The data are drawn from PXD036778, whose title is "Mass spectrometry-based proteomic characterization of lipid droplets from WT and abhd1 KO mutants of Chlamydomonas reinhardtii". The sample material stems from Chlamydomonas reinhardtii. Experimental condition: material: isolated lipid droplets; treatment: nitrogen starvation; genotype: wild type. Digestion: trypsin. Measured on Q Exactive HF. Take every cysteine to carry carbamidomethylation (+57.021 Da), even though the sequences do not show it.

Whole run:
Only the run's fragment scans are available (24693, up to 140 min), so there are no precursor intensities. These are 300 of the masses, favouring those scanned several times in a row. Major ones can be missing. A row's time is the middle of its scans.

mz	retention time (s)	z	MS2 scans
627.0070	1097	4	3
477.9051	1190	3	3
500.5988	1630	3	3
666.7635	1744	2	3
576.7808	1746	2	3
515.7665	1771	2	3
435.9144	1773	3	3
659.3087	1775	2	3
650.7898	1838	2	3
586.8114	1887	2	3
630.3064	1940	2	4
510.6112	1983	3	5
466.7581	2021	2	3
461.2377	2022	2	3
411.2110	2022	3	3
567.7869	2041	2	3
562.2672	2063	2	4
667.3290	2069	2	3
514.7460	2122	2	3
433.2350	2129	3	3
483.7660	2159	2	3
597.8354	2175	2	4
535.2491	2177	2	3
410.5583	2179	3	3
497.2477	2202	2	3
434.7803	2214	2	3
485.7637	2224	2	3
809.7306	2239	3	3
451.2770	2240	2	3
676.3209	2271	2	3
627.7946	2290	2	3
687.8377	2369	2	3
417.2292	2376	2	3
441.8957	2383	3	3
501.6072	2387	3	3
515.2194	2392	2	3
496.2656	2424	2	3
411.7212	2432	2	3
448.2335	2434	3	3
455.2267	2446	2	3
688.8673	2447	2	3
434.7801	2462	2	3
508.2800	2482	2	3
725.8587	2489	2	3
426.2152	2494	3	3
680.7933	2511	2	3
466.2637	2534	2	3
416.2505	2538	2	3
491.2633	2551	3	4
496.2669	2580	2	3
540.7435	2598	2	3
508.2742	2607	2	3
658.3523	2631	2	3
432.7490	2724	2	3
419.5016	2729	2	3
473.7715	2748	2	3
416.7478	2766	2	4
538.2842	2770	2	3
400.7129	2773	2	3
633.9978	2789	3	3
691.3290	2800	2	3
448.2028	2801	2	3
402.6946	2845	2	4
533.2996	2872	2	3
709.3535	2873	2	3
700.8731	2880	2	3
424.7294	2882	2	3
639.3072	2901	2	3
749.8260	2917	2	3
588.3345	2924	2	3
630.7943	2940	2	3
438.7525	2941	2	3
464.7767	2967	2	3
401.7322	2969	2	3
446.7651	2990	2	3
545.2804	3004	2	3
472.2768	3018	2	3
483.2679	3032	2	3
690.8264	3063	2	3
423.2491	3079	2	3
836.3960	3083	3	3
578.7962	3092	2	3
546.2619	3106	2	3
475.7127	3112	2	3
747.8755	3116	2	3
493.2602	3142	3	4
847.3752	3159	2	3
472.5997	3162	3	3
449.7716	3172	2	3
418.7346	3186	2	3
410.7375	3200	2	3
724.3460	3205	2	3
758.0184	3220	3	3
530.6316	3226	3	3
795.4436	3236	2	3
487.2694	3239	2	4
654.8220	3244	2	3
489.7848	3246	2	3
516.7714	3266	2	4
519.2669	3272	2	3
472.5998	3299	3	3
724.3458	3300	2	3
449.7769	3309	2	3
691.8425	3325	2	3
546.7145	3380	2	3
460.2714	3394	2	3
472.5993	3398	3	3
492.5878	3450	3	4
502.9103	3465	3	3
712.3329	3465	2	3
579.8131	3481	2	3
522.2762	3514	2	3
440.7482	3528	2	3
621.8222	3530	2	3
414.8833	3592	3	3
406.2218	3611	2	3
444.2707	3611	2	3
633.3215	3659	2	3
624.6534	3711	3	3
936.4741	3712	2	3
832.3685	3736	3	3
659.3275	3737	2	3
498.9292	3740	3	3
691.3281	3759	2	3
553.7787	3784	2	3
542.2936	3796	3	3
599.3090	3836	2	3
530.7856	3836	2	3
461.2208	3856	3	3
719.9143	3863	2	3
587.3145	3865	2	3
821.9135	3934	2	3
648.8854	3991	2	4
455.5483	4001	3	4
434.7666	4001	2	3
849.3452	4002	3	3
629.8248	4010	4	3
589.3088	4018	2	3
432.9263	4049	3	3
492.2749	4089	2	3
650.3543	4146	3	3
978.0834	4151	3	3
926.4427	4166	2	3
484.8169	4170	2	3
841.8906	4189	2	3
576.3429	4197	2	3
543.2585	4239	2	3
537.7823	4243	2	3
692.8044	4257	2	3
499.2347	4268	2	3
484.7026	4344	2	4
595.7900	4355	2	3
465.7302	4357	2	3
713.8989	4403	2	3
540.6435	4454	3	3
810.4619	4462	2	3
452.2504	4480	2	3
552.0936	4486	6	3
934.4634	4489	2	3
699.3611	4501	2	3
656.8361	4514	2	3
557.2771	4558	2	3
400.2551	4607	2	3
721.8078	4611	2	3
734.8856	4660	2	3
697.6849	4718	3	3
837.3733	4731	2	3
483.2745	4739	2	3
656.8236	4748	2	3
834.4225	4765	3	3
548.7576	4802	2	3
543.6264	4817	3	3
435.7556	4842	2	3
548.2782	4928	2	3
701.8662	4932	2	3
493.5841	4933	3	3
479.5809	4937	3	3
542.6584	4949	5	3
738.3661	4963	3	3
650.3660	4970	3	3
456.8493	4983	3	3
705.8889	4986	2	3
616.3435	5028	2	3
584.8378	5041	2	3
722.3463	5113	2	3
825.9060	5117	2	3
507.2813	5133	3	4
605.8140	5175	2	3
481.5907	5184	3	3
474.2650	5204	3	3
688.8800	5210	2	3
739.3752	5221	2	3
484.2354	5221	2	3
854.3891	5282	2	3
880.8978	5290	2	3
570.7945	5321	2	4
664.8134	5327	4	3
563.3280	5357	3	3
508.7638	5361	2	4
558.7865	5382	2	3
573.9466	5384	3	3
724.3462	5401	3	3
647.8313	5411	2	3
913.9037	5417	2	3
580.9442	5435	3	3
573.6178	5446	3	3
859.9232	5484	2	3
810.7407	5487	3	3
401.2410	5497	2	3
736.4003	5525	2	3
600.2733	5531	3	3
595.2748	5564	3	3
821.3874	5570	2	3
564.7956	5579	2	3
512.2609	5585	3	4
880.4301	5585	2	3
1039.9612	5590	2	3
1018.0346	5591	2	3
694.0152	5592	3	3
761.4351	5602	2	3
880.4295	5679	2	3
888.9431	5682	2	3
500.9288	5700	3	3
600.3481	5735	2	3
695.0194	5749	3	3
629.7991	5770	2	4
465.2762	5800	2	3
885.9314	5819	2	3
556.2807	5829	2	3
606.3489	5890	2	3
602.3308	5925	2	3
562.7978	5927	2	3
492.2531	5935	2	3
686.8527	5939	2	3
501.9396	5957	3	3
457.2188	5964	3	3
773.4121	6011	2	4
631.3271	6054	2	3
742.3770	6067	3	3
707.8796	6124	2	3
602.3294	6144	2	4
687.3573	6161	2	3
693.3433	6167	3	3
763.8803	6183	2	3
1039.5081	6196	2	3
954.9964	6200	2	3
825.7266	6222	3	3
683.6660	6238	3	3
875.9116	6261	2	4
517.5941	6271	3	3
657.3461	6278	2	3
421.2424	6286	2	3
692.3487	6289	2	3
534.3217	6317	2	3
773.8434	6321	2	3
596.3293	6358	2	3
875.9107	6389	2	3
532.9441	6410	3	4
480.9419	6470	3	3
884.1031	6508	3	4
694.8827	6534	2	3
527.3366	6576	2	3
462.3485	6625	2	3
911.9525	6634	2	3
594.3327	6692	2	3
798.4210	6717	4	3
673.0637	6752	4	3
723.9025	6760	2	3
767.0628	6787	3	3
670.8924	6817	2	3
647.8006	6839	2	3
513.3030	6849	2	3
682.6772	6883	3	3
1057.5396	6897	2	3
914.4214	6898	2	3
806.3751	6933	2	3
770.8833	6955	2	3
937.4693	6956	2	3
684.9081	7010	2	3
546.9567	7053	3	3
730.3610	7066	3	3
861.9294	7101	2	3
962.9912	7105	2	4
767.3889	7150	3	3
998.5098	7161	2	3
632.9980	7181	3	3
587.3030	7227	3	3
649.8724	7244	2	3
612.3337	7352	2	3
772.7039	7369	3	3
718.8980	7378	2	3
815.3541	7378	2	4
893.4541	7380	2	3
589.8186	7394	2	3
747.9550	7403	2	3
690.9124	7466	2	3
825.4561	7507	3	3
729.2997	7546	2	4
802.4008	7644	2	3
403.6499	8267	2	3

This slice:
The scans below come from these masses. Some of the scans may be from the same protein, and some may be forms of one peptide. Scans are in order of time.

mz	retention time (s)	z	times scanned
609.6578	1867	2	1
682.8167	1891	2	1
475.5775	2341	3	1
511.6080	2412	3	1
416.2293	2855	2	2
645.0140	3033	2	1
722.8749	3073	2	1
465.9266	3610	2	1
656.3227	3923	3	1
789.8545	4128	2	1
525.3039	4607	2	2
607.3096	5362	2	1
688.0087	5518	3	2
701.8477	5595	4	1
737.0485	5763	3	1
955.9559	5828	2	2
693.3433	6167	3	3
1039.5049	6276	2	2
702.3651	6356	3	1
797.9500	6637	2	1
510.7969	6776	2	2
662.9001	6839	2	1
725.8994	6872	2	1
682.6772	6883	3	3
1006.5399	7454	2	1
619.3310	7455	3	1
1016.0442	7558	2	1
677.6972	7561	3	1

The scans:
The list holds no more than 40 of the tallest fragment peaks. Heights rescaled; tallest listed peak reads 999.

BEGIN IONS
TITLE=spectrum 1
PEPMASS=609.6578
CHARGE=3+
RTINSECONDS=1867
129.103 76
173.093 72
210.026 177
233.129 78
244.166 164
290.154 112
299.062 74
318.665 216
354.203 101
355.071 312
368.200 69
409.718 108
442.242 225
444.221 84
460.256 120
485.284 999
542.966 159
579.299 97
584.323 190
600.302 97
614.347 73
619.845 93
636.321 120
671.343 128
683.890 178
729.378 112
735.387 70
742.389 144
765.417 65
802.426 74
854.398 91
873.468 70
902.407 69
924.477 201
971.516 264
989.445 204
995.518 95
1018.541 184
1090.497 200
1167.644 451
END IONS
Peak assignments: {"y2 +PK": 244.166, "y6": 614.347, "y7 +D": 729.378, "y10 +GGK": 971.516, "y12 +PV": 1167.644, "y12^2": 584.323, "y13^2 +A": 619.845, "y14^2 +K": 683.890, "y15^2 +Y": 765.417, "y16^3 +P": 542.966, "y1-H2O": 129.103, "a2": 173.093, "internal PYKA": 460.256}
Candidates:
- AEPYKAPVGGKDVAAEPK: 0.90
Source protein: Protein kinase domain-containing protein (CHLRE_09g393650v5, A0A2K3DDD0)

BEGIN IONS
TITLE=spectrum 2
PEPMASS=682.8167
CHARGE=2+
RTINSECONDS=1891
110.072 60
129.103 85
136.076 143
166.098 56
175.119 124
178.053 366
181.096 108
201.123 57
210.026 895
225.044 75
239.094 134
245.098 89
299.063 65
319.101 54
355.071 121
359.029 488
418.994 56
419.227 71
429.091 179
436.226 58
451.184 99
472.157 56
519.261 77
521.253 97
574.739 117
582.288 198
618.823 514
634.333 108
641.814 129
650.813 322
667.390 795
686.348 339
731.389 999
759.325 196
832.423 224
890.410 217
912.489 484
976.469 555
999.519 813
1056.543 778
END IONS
Peak assignments: {"y1 +R": 175.119, "y5": 521.253, "y6 +L": 634.333, "y7 +P": 731.389, "y8 +T": 832.423, "y10 +GS": 976.469, "b2 +M(ox)P": 245.098, "y7-CH4SO": 667.390, "y10-CH4SO": 912.489, "y11-CH4SO": 999.519, "y12-CH4SO": 1056.543, "b2-CH4SO": 181.096}
Candidates:
- M(ox)PGSGSTPLGM(ox)AAR: 0.99
Source protein: Uncharacterized protein (CHLRE_11g482001v5, A0A2K3D8S7)

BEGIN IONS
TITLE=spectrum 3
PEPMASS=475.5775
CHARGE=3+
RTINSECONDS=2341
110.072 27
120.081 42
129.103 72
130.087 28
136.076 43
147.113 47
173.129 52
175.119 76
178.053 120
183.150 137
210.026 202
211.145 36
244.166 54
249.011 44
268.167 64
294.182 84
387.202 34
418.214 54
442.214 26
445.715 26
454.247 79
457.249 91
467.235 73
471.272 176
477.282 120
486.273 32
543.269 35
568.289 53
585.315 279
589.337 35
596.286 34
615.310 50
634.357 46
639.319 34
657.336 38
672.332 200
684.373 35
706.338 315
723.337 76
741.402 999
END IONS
Peak assignments: {"y1 +K": 147.113, "y2 +F": 294.182, "b4": 486.273, "b5 +E": 615.310, "b6 +G": 672.332, "y1-H2O": 129.103, "y1-NH3": 130.087, "y5-NH3": 589.337, "a2": 173.129, "precursor-CH4SO^3": 454.247, "imm. F": 120.081}
Candidates:
- TVREEGM(ox)QALFK: 0.90
Source protein: Mitochondrial carrier protein (CHLRE_03g202400v5, A0A2K3DZB9)

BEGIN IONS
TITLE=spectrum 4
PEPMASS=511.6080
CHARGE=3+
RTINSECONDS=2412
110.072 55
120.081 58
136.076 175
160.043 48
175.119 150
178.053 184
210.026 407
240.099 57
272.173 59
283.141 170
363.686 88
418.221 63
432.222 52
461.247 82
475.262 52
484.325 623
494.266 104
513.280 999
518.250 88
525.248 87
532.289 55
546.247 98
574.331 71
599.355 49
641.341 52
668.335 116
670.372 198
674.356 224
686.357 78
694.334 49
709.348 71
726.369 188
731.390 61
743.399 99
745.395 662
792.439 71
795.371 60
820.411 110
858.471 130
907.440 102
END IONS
Peak assignments: {"y1 +R": 175.119, "y4 +PVI": 484.325, "y5 +D": 599.355, "b6": 726.369, "b6^2": 363.686, "b7^2 +H": 432.222, "b9^2 +AD": 525.248, "b6-NH3": 709.348, "internal FRID": 532.289, "imm. H": 110.072, "imm. F": 120.081}
Candidates:
- GHFRIDHADPVIR: 0.90
Source protein: NAD(P) transhydrogenase, mitochondrial (CHLRE_01g054500v5, A8JCP5)

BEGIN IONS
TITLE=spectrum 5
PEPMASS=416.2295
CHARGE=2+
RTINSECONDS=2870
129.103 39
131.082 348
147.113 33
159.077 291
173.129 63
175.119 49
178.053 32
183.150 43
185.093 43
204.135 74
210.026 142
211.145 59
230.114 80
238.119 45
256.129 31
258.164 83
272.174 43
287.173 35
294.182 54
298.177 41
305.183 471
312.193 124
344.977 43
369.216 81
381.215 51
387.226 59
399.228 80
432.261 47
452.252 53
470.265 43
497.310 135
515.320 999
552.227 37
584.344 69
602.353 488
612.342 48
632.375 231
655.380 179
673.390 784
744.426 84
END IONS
Peak assignments: {"y1 +K": 147.113, "y2 +G": 204.135, "y3 +T": 305.183, "y5 +PL": 515.320, "y5^2": 258.164, "y6 +S": 602.353, "y7 +A": 673.390, "y8 +A": 744.426, "b2 +SA": 159.077, "b3 +A": 230.114, "y1-H2O": 129.103, "y3-H2O": 287.173, "y5-H2O": 497.310, "y6-H2O": 584.344, "y7-H2O": 655.380, "a2": 131.082, "internal PL-CO": 183.150, "internal SP": 185.093, "internal PL": 211.145, "internal ASP-H2O": 238.119, "internal ASP": 256.129, "internal PLT-H2O": 294.182, "internal SPL": 298.177, "internal PLT": 312.193, "internal ASPL": 369.216}
Candidates:
- SAASPLTGK: 0.90
Source protein: Uncharacterized protein (CHLRE_09g405500v5, A0A2K3DF70)

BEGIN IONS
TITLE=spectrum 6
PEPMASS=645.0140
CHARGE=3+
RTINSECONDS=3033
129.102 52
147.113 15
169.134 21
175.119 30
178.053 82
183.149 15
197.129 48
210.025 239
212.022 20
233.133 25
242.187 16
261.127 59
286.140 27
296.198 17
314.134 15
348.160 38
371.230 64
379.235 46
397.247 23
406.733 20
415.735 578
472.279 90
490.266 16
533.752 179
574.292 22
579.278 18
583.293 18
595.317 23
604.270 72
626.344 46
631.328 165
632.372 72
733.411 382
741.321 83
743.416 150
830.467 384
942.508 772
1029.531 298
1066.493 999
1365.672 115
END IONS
Peak assignments: {"y1 +R": 175.119, "y6": 604.270, "y7 +H": 741.321, "y10 +PVE": 1066.493, "y10^2": 533.752, "y13 +VTV": 1365.672, "b2 +LK": 242.187, "b3 +E": 371.230, "internal PVV": 296.198, "internal PVVT": 397.247}
Candidates:
- LKEPVVTVPVEHGGEEGR via the M+1 peak: 0.90
Source protein: glutamate-5-semialdehyde dehydrogenase (CHLRE_03g146527v5, A0A2K3DVH9)

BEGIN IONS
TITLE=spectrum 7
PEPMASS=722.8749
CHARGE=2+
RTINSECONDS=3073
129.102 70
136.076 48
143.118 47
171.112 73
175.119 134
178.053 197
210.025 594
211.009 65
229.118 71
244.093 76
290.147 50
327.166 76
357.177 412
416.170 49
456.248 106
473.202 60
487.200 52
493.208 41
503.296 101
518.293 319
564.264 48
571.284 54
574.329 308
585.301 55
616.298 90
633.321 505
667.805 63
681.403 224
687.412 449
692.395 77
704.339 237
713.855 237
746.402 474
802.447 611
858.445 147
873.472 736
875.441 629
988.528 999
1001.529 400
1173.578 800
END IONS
Peak assignments: {"y1 +R": 175.119, "y4 +TLN": 503.296, "y5 +A": 574.329, "y6 +I": 687.412, "y7 +D": 802.447, "y8 +A": 873.472, "y9 +Q": 1001.529, "y11 +GD": 1173.578, "b2 +AV": 171.112, "a2": 143.118, "precursor-H2O^2": 713.855}
Candidates:
- AVTGDQADIATLNR: 0.99
Source protein: Uncharacterized protein (CHLRE_09g386743v5, A0A2K3DCG7)

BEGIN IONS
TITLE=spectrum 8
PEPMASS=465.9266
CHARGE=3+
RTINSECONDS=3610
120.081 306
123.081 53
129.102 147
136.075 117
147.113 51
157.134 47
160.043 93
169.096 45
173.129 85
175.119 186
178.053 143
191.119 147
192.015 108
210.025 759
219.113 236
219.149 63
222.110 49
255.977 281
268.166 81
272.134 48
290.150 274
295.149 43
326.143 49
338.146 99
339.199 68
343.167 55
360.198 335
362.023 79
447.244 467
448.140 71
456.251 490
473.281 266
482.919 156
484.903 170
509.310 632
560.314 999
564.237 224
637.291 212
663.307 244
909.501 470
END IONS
Peak assignments: none
Candidates: no reliable match

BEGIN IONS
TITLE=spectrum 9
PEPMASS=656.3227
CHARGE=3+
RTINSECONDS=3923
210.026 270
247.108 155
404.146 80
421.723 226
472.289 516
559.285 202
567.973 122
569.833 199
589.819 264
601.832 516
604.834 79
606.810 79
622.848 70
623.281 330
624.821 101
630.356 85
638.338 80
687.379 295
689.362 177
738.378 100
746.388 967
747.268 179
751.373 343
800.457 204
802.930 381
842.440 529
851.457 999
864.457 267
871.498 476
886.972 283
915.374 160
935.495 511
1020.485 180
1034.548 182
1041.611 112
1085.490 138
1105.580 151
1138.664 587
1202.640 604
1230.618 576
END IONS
Peak assignments: {"y5": 623.281, "y6 +K": 751.373, "y7 +L": 864.457, "y8 +A": 935.495, "y9 +V": 1034.548, "y11 +PA": 1202.640, "y11^2": 601.832, "y14^2 +DSA": 738.378, "y5-CH4SO": 559.285, "y6-CH4SO": 687.379, "y7-CH4SO": 800.457, "y8-CH4SO": 871.498, "y11-CH4SO^2": 569.833, "b3-NH3": 404.146, "b9-H2O": 915.374, "b11-H2O": 1085.490}
Candidates:
- QYEADSAPAVALKATM(ox)ER: 0.90
Source protein: Photosystem I reaction center subunit III, chloroplastic (PSAF, P12356)

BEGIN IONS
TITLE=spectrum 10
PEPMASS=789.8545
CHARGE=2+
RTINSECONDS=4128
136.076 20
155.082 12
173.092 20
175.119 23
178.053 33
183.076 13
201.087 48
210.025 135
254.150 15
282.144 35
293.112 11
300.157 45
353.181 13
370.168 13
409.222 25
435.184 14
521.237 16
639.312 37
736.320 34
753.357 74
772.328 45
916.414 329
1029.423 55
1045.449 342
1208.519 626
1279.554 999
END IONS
Peak assignments: {"y1 +R": 175.119, "y3 +FS": 409.222, "y5 +TE": 639.312, "y6 +N": 753.357, "y7 +Y": 916.414, "y8 +E": 1045.449, "y9 +Y": 1208.519, "y10 +A": 1279.554, "b2 +EA": 201.087, "b3 +V": 300.157, "y4-NH3": 521.237, "y6-NH3": 736.320, "b2-H2O": 183.076, "b3-H2O": 282.144, "b4-H2O": 353.181, "a2": 173.092, "internal YE": 293.112, "imm. Y": 136.076}
Candidates:
- EAVAYEYNTEFSR: 0.99
Source protein: R-SNARE protein, VAMP71-family (CHLRE_06g278172v5, A0A2K3DP36)

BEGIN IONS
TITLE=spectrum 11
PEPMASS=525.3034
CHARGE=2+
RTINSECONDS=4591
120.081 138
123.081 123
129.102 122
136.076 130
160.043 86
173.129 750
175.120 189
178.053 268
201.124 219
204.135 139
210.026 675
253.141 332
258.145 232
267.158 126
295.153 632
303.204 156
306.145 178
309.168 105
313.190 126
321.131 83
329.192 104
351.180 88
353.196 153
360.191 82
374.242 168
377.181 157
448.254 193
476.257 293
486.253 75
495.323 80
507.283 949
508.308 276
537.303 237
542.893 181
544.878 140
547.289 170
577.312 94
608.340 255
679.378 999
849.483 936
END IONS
Peak assignments: {"y2 +GK": 204.135, "y3 +V": 303.204, "y4 +A": 374.242, "y5 +Y": 537.303, "y6 +A": 608.340, "y7 +A": 679.378, "y9 +GL": 849.483, "b2 +SL": 201.124, "b3 +G": 258.145, "y1-H2O": 129.102, "a2": 173.129, "internal AAY": 306.145, "internal AAYA": 377.181, "imm. Y": 136.076}
Candidates:
- SLGLAAYAVGK: 0.99
Source protein: Ribophorin II (CHLRE_08g368450v5, A0A2K3DH22)

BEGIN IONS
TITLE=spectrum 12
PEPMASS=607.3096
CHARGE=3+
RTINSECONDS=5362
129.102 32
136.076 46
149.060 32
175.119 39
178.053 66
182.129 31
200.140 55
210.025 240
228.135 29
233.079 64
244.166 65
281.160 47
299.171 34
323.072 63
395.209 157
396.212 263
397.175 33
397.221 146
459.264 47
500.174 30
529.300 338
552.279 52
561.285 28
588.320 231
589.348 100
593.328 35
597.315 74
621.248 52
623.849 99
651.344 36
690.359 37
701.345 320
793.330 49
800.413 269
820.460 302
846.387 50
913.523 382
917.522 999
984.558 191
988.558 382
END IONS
Peak assignments: {"y2 +PK": 244.166, "y5 +PST": 529.300, "y7 +GD": 701.345, "y8 +V": 800.413, "b6": 621.248, "b8 +AT": 793.330, "y1-H2O": 129.102, "imm. Y": 136.076}
Candidates:
- AAGEYEATLLVGDPSTPK via the M+1 peak: 0.90
Source protein: Ribophorin II (CHLRE_08g368450v5, A0A2K3DH22)

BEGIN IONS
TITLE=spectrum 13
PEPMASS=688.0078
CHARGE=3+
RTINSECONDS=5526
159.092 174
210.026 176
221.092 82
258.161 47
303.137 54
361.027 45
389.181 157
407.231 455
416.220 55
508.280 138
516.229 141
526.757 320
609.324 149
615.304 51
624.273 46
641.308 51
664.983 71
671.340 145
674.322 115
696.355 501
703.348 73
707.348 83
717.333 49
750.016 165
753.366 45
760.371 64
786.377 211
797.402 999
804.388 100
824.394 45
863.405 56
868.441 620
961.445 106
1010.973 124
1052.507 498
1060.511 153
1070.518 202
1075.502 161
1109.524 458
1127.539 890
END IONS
Peak assignments: {"y3 +PYK": 407.231, "y4 +T": 508.280, "y5 +T": 609.324, "y6 +S": 696.355, "y7 +T": 797.402, "y8 +A": 868.441, "y9 +W(ox)": 1070.518, "y10 +G": 1127.539, "y12^2 +TL": 671.340, "b2 +YG": 221.092, "y9-H2O": 1052.507, "y9-H2O^2": 526.757, "y10-H2O": 1109.524, "b4-H2O": 389.181, "b8-H2O": 703.348, "b9-H2O": 804.388, "imm. W": 159.092}
Candidates:
- YGVSVGASTLGW(ox)ATSTTPYK: 0.90
Source protein: Uncharacterized protein (CHLRE_09g405500v5, A0A2K3DF70)

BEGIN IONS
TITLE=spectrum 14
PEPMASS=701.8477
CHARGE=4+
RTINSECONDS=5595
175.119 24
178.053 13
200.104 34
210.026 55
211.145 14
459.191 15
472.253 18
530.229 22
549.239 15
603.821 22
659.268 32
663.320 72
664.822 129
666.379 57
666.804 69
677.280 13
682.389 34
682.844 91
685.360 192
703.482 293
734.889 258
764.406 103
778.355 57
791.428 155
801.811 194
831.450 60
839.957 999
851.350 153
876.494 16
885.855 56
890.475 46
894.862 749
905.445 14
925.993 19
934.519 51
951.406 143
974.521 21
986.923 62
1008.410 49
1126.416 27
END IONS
Peak assignments: {"y1 +R": 175.119, "y5": 666.379, "y10^2": 603.821, "y11^2 +Y": 685.360, "y12^2 +V": 734.889, "y13^2 +L": 791.428, "y14^2 +P": 839.957, "y15^2 +T": 890.475, "y16^2 +A": 925.993, "b6": 677.280, "y14-NH3^2": 831.450, "b4-H2O": 459.191, "b5-H2O": 530.229, "b6-H2O": 659.268, "b9-NH3": 1008.410, "internal PL": 211.145}
Candidates:
- EVTM(ox)AEYNATPLVYLQSPDRHPTR: 0.90
Source protein: Uncharacterized protein (CHLRE_12g499800v5, A0A2K3D3A4)

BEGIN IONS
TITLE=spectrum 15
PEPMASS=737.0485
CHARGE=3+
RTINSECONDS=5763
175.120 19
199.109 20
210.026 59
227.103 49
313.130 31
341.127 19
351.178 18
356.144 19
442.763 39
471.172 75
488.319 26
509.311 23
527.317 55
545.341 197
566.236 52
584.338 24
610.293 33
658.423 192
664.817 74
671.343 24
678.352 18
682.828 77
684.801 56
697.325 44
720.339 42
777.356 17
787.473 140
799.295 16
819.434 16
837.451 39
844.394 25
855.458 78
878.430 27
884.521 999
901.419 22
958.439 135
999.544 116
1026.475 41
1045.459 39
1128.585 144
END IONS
Peak assignments: {"y1 +R": 175.120, "y4 +SIL": 488.319, "y5 +G": 545.341, "y6 +I": 658.423, "y7 +E": 787.473, "y8 +P": 884.521, "y8^2": 442.763, "y9 +D": 999.544, "y10 +E": 1128.585, "b5": 527.317, "b6 +G": 584.338, "b9 +PSS": 855.458, "b5-H2O": 509.311, "b9-H2O": 837.451, "internal PE-CO": 199.109, "internal PE": 227.103, "internal PEE": 356.144, "internal PEED": 471.172}
Candidates:
- ALDKVGPSSPEEDPEIGSILR: 0.99
Source protein: Protein kinase domain-containing protein (CHLRE_09g393650v5, A0A2K3DDD0)

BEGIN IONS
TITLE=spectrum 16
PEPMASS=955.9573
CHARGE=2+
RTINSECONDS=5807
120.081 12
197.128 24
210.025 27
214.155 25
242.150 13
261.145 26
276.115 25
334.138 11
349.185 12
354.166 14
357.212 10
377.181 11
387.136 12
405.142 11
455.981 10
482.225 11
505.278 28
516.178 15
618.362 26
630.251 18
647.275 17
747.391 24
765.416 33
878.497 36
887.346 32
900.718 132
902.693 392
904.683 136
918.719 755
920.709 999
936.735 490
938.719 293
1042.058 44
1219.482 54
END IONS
Peak assignments: {"y2 +LE": 261.145, "y7": 765.416, "y8 +L": 878.497, "b2 +QL": 242.150, "b5 +EEM(ox)": 647.275, "y7-H2O": 747.391, "b3-NH3": 354.166, "b4-H2O": 482.225, "b5-NH3": 630.251, "b7-NH3": 887.346, "a2": 214.155, "imm. F": 120.081}
Candidates:
- QLEEM(ox)QEELKTAGFLE: 0.90
Source protein: Protein kinase domain-containing protein (CHLRE_09g393650v5, A0A2K3DDD0)

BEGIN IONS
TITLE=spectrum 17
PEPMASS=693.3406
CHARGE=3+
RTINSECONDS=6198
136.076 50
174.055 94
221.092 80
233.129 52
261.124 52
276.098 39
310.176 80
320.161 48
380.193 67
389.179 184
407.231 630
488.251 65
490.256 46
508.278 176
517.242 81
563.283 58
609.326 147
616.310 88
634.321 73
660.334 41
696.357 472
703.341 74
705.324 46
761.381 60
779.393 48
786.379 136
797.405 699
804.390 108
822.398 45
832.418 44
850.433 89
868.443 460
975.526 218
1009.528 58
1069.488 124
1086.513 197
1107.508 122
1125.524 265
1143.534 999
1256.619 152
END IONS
Compared with scan 13, this peptide measures about 16.00 Da heavier. Shared peaks include scan 13's b2, y3, y4, y5, y6, y7 and y8. Shifted by that mass: that scan's y9 to 1086.513, y10 to 1143.534.
Peak assignments: {"y2 +YK": 310.176, "y3 +P": 407.231, "y4 +T": 508.278, "y5 +T": 609.326, "y6 +S": 696.357, "y7 +T": 797.405, "y8 +A": 868.443, "y9 +W(diox)": 1086.513, "y10 +G": 1143.534, "y11 +L": 1256.619, "b2 +YG": 221.092, "b3 +V": 320.161, "b6 +SVG": 563.283, "b7 +A": 634.321, "b9 +ST": 822.398, "y7-H2O": 779.393, "y8-H2O": 850.433, "y9-NH3": 1069.488, "y10-H2O": 1125.524, "b4-H2O": 389.179, "b5-H2O": 488.251, "b7-H2O": 616.310, "b8-H2O": 703.341, "b9-H2O": 804.390, "internal PY-CO": 233.129, "internal PY": 261.124, "internal GW(diox)": 276.098, "imm. Y": 136.076}
Candidates:
- YGVSVGASTLGW(diox)ATSTTPYK: 0.90
Source protein: Uncharacterized protein (CHLRE_09g405500v5, A0A2K3DF70)

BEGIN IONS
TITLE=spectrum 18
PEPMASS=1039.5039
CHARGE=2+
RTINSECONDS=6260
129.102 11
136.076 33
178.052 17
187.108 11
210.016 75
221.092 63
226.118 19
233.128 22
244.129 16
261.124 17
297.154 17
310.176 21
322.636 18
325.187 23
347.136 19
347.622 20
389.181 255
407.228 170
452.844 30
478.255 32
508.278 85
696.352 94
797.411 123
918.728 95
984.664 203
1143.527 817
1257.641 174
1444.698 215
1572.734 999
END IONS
Peak assignments: {"y2 +YK": 310.176, "y3 +P": 407.228, "y4 +T": 508.278, "y6 +ST": 696.352, "y7 +T": 797.411, "y10 +GW(diox)A": 1143.527, "y13 +STL": 1444.698, "y15 +GA": 1572.734, "b2 +YG": 221.092, "y1-H2O": 129.102, "b4-H2O": 389.181, "internal VS": 187.108, "internal GVS-H2O": 226.118, "internal PY-CO": 233.128, "internal GVS": 244.129, "internal PY": 261.124, "internal GW(diox)A": 347.136, "imm. Y": 136.076}
Candidates:
- YGVSVGASTLGW(diox)ATSTTPYK: 0.40
- other: 0.60
Source protein: Uncharacterized protein (CHLRE_09g405500v5, A0A2K3DF70), if the peptide is right

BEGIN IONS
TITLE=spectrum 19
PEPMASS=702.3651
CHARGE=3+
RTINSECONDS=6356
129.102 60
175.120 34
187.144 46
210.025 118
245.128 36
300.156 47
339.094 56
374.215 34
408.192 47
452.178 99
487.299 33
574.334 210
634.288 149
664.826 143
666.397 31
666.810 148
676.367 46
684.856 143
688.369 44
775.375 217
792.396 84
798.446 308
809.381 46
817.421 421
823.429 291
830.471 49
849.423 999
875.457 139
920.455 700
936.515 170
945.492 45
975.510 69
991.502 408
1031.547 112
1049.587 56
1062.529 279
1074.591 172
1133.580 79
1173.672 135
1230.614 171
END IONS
Peak assignments: {"y1 +R": 175.120, "y3 +QA": 374.215, "y4 +L": 487.299, "y5 +S": 574.334, "y6 +W(diox)": 792.396, "y7 +G": 849.423, "y8 +A": 920.455, "y9 +A": 991.502, "y10 +A": 1062.529, "y11 +A": 1133.580, "y12 +P": 1230.614, "b7": 875.457, "y6-NH3": 775.375, "internal PF": 245.128, "internal PFY": 408.192, "internal PFYPE": 634.288}
Candidates:
- LKPFYPEPAAAAGW(diox)SLQAR: 0.90
Source protein: Uncharacterized protein (CHLRE_02g079800v5, A0A2K3E0I6)

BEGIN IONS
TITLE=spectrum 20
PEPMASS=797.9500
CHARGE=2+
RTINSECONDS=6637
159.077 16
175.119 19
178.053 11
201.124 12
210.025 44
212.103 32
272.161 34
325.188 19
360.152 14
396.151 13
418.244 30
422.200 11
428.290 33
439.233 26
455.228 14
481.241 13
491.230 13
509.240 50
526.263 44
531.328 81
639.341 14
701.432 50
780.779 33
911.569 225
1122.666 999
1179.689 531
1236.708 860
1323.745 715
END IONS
Peak assignments: {"y1 +R": 175.119, "y4 +ATA": 418.244, "y5 +L": 531.328, "y7 +AV": 701.432, "y9 +LP": 911.569, "y11 +PN": 1122.666, "y12 +G": 1179.689, "y13 +G": 1236.708, "y14 +S": 1323.745, "b2 +SA": 159.077, "b3 +L": 272.161, "b6-H2O": 455.228, "internal LS": 201.124, "internal PN": 212.103, "internal PNL": 325.188}
Candidates:
- SALSGGPNLPAVLATAR: 0.99
Source protein: Protein kinase domain-containing protein (CHLRE_09g393650v5, A0A2K3DDD0)

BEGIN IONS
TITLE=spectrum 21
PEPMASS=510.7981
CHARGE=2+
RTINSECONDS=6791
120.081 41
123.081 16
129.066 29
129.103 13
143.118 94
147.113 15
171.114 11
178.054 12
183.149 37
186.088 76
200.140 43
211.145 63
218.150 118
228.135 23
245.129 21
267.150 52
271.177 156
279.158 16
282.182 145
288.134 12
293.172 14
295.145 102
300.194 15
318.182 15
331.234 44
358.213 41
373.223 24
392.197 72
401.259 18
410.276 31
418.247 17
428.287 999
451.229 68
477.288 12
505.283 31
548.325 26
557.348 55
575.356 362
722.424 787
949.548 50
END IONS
Peak assignments: {"y1 +K": 147.113, "y2 +A": 218.150, "y3 +L": 331.234, "y4 +P": 428.287, "y5 +F": 575.356, "y6 +F": 722.424, "y9 +GGI": 949.548, "b2 +AG": 129.066, "b3 +G": 186.088, "y1-H2O": 129.103, "y2-H2O": 200.140, "y4-H2O": 410.276, "internal GI-CO": 143.118, "internal GI": 171.114, "internal PL-CO": 183.149, "internal PL": 211.145, "internal GGI": 228.135, "internal FP": 245.129, "internal FF-CO": 267.150, "internal PLA": 282.182, "internal FF": 295.145, "internal GIF": 318.182, "internal FPL": 358.213, "internal FFP": 392.197, "internal IFFP": 505.283, "imm. F": 120.081}
Candidates:
- AGGIFFPLAK: 0.99
Source protein: Uncharacterized protein (CHLRE_17g713350v5, A8JDE3)

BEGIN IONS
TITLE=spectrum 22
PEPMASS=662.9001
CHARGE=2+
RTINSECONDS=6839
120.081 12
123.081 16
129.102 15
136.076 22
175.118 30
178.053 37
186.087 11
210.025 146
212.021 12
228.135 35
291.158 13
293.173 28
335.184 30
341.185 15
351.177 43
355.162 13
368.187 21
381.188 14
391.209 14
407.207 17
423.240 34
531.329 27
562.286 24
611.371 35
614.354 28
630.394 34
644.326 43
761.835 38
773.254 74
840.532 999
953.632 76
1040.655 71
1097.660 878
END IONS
Peak assignments: {"y1 +R": 175.118, "y5": 531.329, "y6 +V": 630.394, "y8 +PI": 840.532, "y9 +L": 953.632, "y10 +S": 1040.655, "y11 +G": 1097.660, "b2 +VQ": 228.135, "b4-NH3": 355.162, "internal QG": 186.087}
Candidates:
- VQGSLPIVGLVSR: 0.99
Source protein: Uncharacterized protein (CHLRE_03g183400v5, A8JH83)

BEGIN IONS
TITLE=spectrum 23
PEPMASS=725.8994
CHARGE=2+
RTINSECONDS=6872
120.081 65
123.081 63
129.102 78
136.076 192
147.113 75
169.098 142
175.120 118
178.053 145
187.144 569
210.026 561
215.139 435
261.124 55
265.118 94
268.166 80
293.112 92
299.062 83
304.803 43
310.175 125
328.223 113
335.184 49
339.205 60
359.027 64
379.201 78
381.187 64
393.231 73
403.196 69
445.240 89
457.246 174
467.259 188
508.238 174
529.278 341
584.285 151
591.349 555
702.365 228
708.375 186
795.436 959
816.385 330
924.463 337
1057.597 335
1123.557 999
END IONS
Peak assignments: {"y1 +K": 147.113, "y2 +Y": 310.175, "y3 +F": 457.246, "y7": 795.436, "y10 +AQE": 1123.557, "b2 +TI": 215.139, "b3 +L": 328.223, "y1-H2O": 129.102, "a2": 187.144, "internal GPL": 268.166, "internal GPLA": 339.205, "imm. F": 120.081, "imm. Y": 136.076}
Candidates:
- TILAQEGPLAFYK: 0.98
Source protein: Mitochondrial carrier protein (CHLRE_03g202400v5, A0A2K3DZB9)

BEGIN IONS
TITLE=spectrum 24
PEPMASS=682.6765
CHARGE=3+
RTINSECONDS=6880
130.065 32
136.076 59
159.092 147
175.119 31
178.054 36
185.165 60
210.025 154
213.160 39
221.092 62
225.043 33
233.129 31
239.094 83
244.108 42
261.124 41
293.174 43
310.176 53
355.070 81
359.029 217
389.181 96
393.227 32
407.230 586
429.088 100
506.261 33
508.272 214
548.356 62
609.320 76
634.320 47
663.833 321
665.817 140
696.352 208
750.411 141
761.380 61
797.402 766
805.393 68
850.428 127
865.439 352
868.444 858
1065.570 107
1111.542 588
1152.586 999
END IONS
Against scan 13, the neutral mass is about 15.99 Da lighter. The peaks in common include that scan's b2, y3, y4, y5, y6, y7 and y8. Moved by the same mass: that scan's y10 to 1111.542.
Peak assignments: {"y2 +YK": 310.176, "y3 +P": 407.230, "y4 +T": 508.272, "y5 +T": 609.320, "y6 +S": 696.352, "y7 +T": 797.402, "y8 +A": 868.444, "y10 +GW": 1111.542, "b2 +YG": 221.092, "b5 +VSV": 506.261, "b7 +GA": 634.320, "y8-H2O": 850.428, "b4-H2O": 389.181, "internal PY-CO": 233.129, "internal GW": 244.108, "internal PY": 261.124, "imm. Y": 136.076, "imm. W": 159.092}
Candidates:
- YGVSVGASTLGWATSTTPYK: 0.99
Source protein: Uncharacterized protein (CHLRE_09g405500v5, A0A2K3DF70)

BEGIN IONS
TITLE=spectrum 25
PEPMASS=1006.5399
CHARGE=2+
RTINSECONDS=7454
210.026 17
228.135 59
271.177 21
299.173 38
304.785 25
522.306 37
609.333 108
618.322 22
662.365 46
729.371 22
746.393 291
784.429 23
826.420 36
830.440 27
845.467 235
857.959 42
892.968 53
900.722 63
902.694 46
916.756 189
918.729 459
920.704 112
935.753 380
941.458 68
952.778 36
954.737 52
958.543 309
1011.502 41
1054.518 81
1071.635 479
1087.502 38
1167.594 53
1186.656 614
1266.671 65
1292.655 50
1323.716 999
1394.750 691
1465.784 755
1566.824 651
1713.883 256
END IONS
Peak assignments: {"y4": 522.306, "y5 +S": 609.333, "y6 +H": 746.393, "y7 +V": 845.467, "y8 +L": 958.543, "y9 +L": 1071.635, "y10 +D": 1186.656, "y11 +H": 1323.716, "y11^2": 662.365, "y12 +A": 1394.750, "y13 +A": 1465.784, "y14 +T": 1566.824, "y15 +F": 1713.883, "y16^2 +A": 892.968, "b3 +GVA": 228.135, "b4 +A": 299.173, "b7 +FTA": 618.322, "b9 +AH": 826.420, "b10 +D": 941.458, "b11 +L": 1054.518, "b12 +L": 1167.594, "b13 +V": 1266.671, "y6-NH3": 729.371, "a4": 271.177}
Candidates:
- GVAAFTAAHDLLVHSALYR: 0.99
Source protein: Uncharacterized protein (CHLRE_09g405500v5, A0A2K3DF70)

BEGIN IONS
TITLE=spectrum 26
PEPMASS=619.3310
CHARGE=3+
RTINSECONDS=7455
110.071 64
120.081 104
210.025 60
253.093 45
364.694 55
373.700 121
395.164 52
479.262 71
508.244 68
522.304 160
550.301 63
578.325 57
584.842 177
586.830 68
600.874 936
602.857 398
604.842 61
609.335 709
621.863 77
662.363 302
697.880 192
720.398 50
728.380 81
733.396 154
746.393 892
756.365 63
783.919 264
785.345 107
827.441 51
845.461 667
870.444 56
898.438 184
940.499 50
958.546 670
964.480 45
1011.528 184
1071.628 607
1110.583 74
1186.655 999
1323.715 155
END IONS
Against scan 25, this peptide measures about 156.09 Da lighter. The peaks in common include that scan's y5, y6, y7, y8, y9, y10, y11 and y11^2. Moved by the same mass: that scan's b11 to 898.438 (b9 here), b13 to 1110.583 (b11 here).
Peak assignments: {"y4": 522.304, "y5 +S": 609.335, "y6 +H": 746.393, "y6^2": 373.700, "y7 +V": 845.461, "y8 +L": 958.546, "y9 +L": 1071.628, "y10 +D": 1186.655, "y11 +H": 1323.715, "y11^2": 662.363, "y12^2 +A": 697.880, "y13^2 +A": 733.396, "y14^2 +T": 783.919, "b9": 898.438, "b10 +L": 1011.528, "b11 +V": 1110.583, "y6-H2O": 728.380, "y6-H2O^2": 364.694, "a9": 870.444, "internal HD": 253.093, "internal AAHD": 395.164, "internal HDLL": 479.262, "imm. H": 110.071, "imm. F": 120.081}
Candidates:
- AAFTAAHDLLVHSALYR: 0.99
Source protein: Uncharacterized protein (CHLRE_09g405500v5, A0A2K3DF70)

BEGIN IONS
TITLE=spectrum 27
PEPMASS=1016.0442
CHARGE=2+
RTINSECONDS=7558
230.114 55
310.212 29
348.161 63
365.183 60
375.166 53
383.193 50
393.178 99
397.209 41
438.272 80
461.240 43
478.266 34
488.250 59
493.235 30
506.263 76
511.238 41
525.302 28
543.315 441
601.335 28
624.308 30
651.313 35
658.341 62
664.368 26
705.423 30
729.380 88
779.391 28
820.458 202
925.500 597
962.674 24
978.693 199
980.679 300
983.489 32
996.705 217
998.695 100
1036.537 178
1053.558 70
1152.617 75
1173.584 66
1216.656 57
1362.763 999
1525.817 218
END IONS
Peak assignments: {"y5": 543.315, "y6 +D": 658.341, "y7 +A": 729.380, "y9 +PV": 925.500, "y10 +Q": 1053.558, "y11 +V": 1152.617, "y13 +PL": 1362.763, "y14 +Y": 1525.817, "b3 +SAA": 230.114, "b4 +Y": 393.178, "b5 +L": 506.263, "y5-H2O": 525.302, "y10-NH3": 1036.537, "b4-H2O": 375.166, "b5-H2O": 488.250, "b6-H2O": 651.313, "a4": 365.183, "a5": 478.266, "internal PLV": 310.212, "internal PVAD": 383.193, "internal DPAL": 397.209, "internal PLVQ": 438.272}
Candidates:
- SAAYLYPLVQPVADPALDK: 0.99
Source protein: Uncharacterized protein (CHLRE_09g405500v5, A0A2K3DF70)

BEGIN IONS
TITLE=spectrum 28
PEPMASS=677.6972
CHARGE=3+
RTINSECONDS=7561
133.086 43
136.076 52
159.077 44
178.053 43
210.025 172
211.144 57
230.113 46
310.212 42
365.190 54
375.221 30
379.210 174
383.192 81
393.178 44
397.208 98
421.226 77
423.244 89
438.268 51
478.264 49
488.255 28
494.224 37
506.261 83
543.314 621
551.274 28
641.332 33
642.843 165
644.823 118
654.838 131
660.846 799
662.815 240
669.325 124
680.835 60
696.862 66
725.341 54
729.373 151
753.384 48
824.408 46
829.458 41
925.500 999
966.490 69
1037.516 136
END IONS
The same neutral mass as scan 27, at another charge and at about the same time. Recurring here: scan 27's b3, b4, b5, y5, y7 and y9.
Peak assignments: {"y3 +LDK": 375.221, "y5 +PA": 543.314, "y7 +AD": 729.373, "y7^2": 365.190, "y9 +PV": 925.500, "b2 +SA": 159.077, "b3 +A": 230.113, "b4 +Y": 393.178, "b5 +L": 506.261, "b6 +Y": 669.325, "b5-H2O": 488.255, "a5": 478.264, "a6": 641.332, "internal PL": 211.144, "internal PLV": 310.212, "internal PVAD": 383.192, "internal DPAL": 397.208, "internal PLVQ": 438.268, "imm. Y": 136.076}
Candidates:
- SAAYLYPLVQPVADPALDK: 0.99
Source protein: Uncharacterized protein (CHLRE_09g405500v5, A0A2K3DF70)

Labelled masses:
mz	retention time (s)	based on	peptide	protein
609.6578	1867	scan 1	AEPYKAPVGGKDVAAEPK	Protein kinase domain-containing protein (A0A2K3DDD0)
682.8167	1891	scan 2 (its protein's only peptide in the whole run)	M(ox)PGSGSTPLGM(ox)AAR	Uncharacterized protein (A0A2K3D8S7) (rests on one peptide)
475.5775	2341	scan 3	TVREEGM(ox)QALFK	Mitochondrial carrier protein (A0A2K3DZB9)
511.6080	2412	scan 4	GHFRIDHADPVIR	NAD(P) transhydrogenase, mitochondrial (A8JCP5)
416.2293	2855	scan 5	SAASPLTGK	Uncharacterized protein (A0A2K3DF70)
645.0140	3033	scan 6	LKEPVVTVPVEHGGEEGR via the M+1 peak	glutamate-5-semialdehyde dehydrogenase (A0A2K3DVH9)
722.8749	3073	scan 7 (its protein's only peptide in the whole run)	AVTGDQADIATLNR	Uncharacterized protein (A0A2K3DCG7) (rests on one peptide)
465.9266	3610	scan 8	not assigned	-
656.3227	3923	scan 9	QYEADSAPAVALKATM(ox)ER	PSAF
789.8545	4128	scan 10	EAVAYEYNTEFSR	R-SNARE protein, VAMP71-family (A0A2K3DP36)
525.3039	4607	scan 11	SLGLAAYAVGK	Ribophorin II (A0A2K3DH22)
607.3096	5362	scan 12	AAGEYEATLLVGDPSTPK via the M+1 peak	Ribophorin II (A0A2K3DH22)
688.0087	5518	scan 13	YGVSVGASTLGW(ox)ATSTTPYK	Uncharacterized protein (A0A2K3DF70)
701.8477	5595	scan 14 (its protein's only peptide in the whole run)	EVTM(ox)AEYNATPLVYLQSPDRHPTR	Uncharacterized protein (A0A2K3D3A4) (rests on one peptide)
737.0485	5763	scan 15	ALDKVGPSSPEEDPEIGSILR	Protein kinase domain-containing protein (A0A2K3DDD0)
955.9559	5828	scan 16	QLEEM(ox)QEELKTAGFLE	Protein kinase domain-containing protein (A0A2K3DDD0)
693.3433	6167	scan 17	YGVSVGASTLGW(diox)ATSTTPYK	Uncharacterized protein (A0A2K3DF70)
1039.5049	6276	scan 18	YGVSVGASTLGW(diox)ATSTTPYK (only a guess)	Uncharacterized protein (A0A2K3DF70), if the peptide is right
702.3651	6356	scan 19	LKPFYPEPAAAAGW(diox)SLQAR	Uncharacterized protein (A0A2K3E0I6)
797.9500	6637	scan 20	SALSGGPNLPAVLATAR	Protein kinase domain-containing protein (A0A2K3DDD0)
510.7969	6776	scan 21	AGGIFFPLAK	Uncharacterized protein (A8JDE3)
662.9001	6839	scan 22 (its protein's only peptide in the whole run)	VQGSLPIVGLVSR	Uncharacterized protein (A8JH83) (rests on one peptide)
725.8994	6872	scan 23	TILAQEGPLAFYK	Mitochondrial carrier protein (A0A2K3DZB9)
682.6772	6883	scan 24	YGVSVGASTLGWATSTTPYK	Uncharacterized protein (A0A2K3DF70)
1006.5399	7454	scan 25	GVAAFTAAHDLLVHSALYR	Uncharacterized protein (A0A2K3DF70)
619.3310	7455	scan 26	AAFTAAHDLLVHSALYR	Uncharacterized protein (A0A2K3DF70)
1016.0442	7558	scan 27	SAAYLYPLVQPVADPALDK	Uncharacterized protein (A0A2K3DF70)
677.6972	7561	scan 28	SAAYLYPLVQPVADPALDK	Uncharacterized protein (A0A2K3DF70)

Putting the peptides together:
- Scans 1, 15, 16 and 20: 4 peptides of Protein kinase domain-containing protein (CHLRE_09g393650v5, A0A2K3DDD0). These scans cover residues 12-29, 95-115, 707-723 and 879-894 of its 894 residues.
- Scans 3 and 23: 2 peptides of Mitochondrial carrier protein (CHLRE_03g202400v5, A0A2K3DZB9). These scans cover residues 178-190 and 290-301 of its 336 residues.
- Scans 5, 13, 17, 24, 25, 26, 27 and 28: 5 peptides of Uncharacterized protein (CHLRE_09g405500v5, A0A2K3DF70). These scans cover residues 179-226 and 228-246 of its 255 residues. Scan 18 may belong here too.
- Scans 11 and 12: 2 peptides of Ribophorin II (CHLRE_08g368450v5, A0A2K3DH22). These scans cover residues 100-110 and 132-149 of its 298 residues.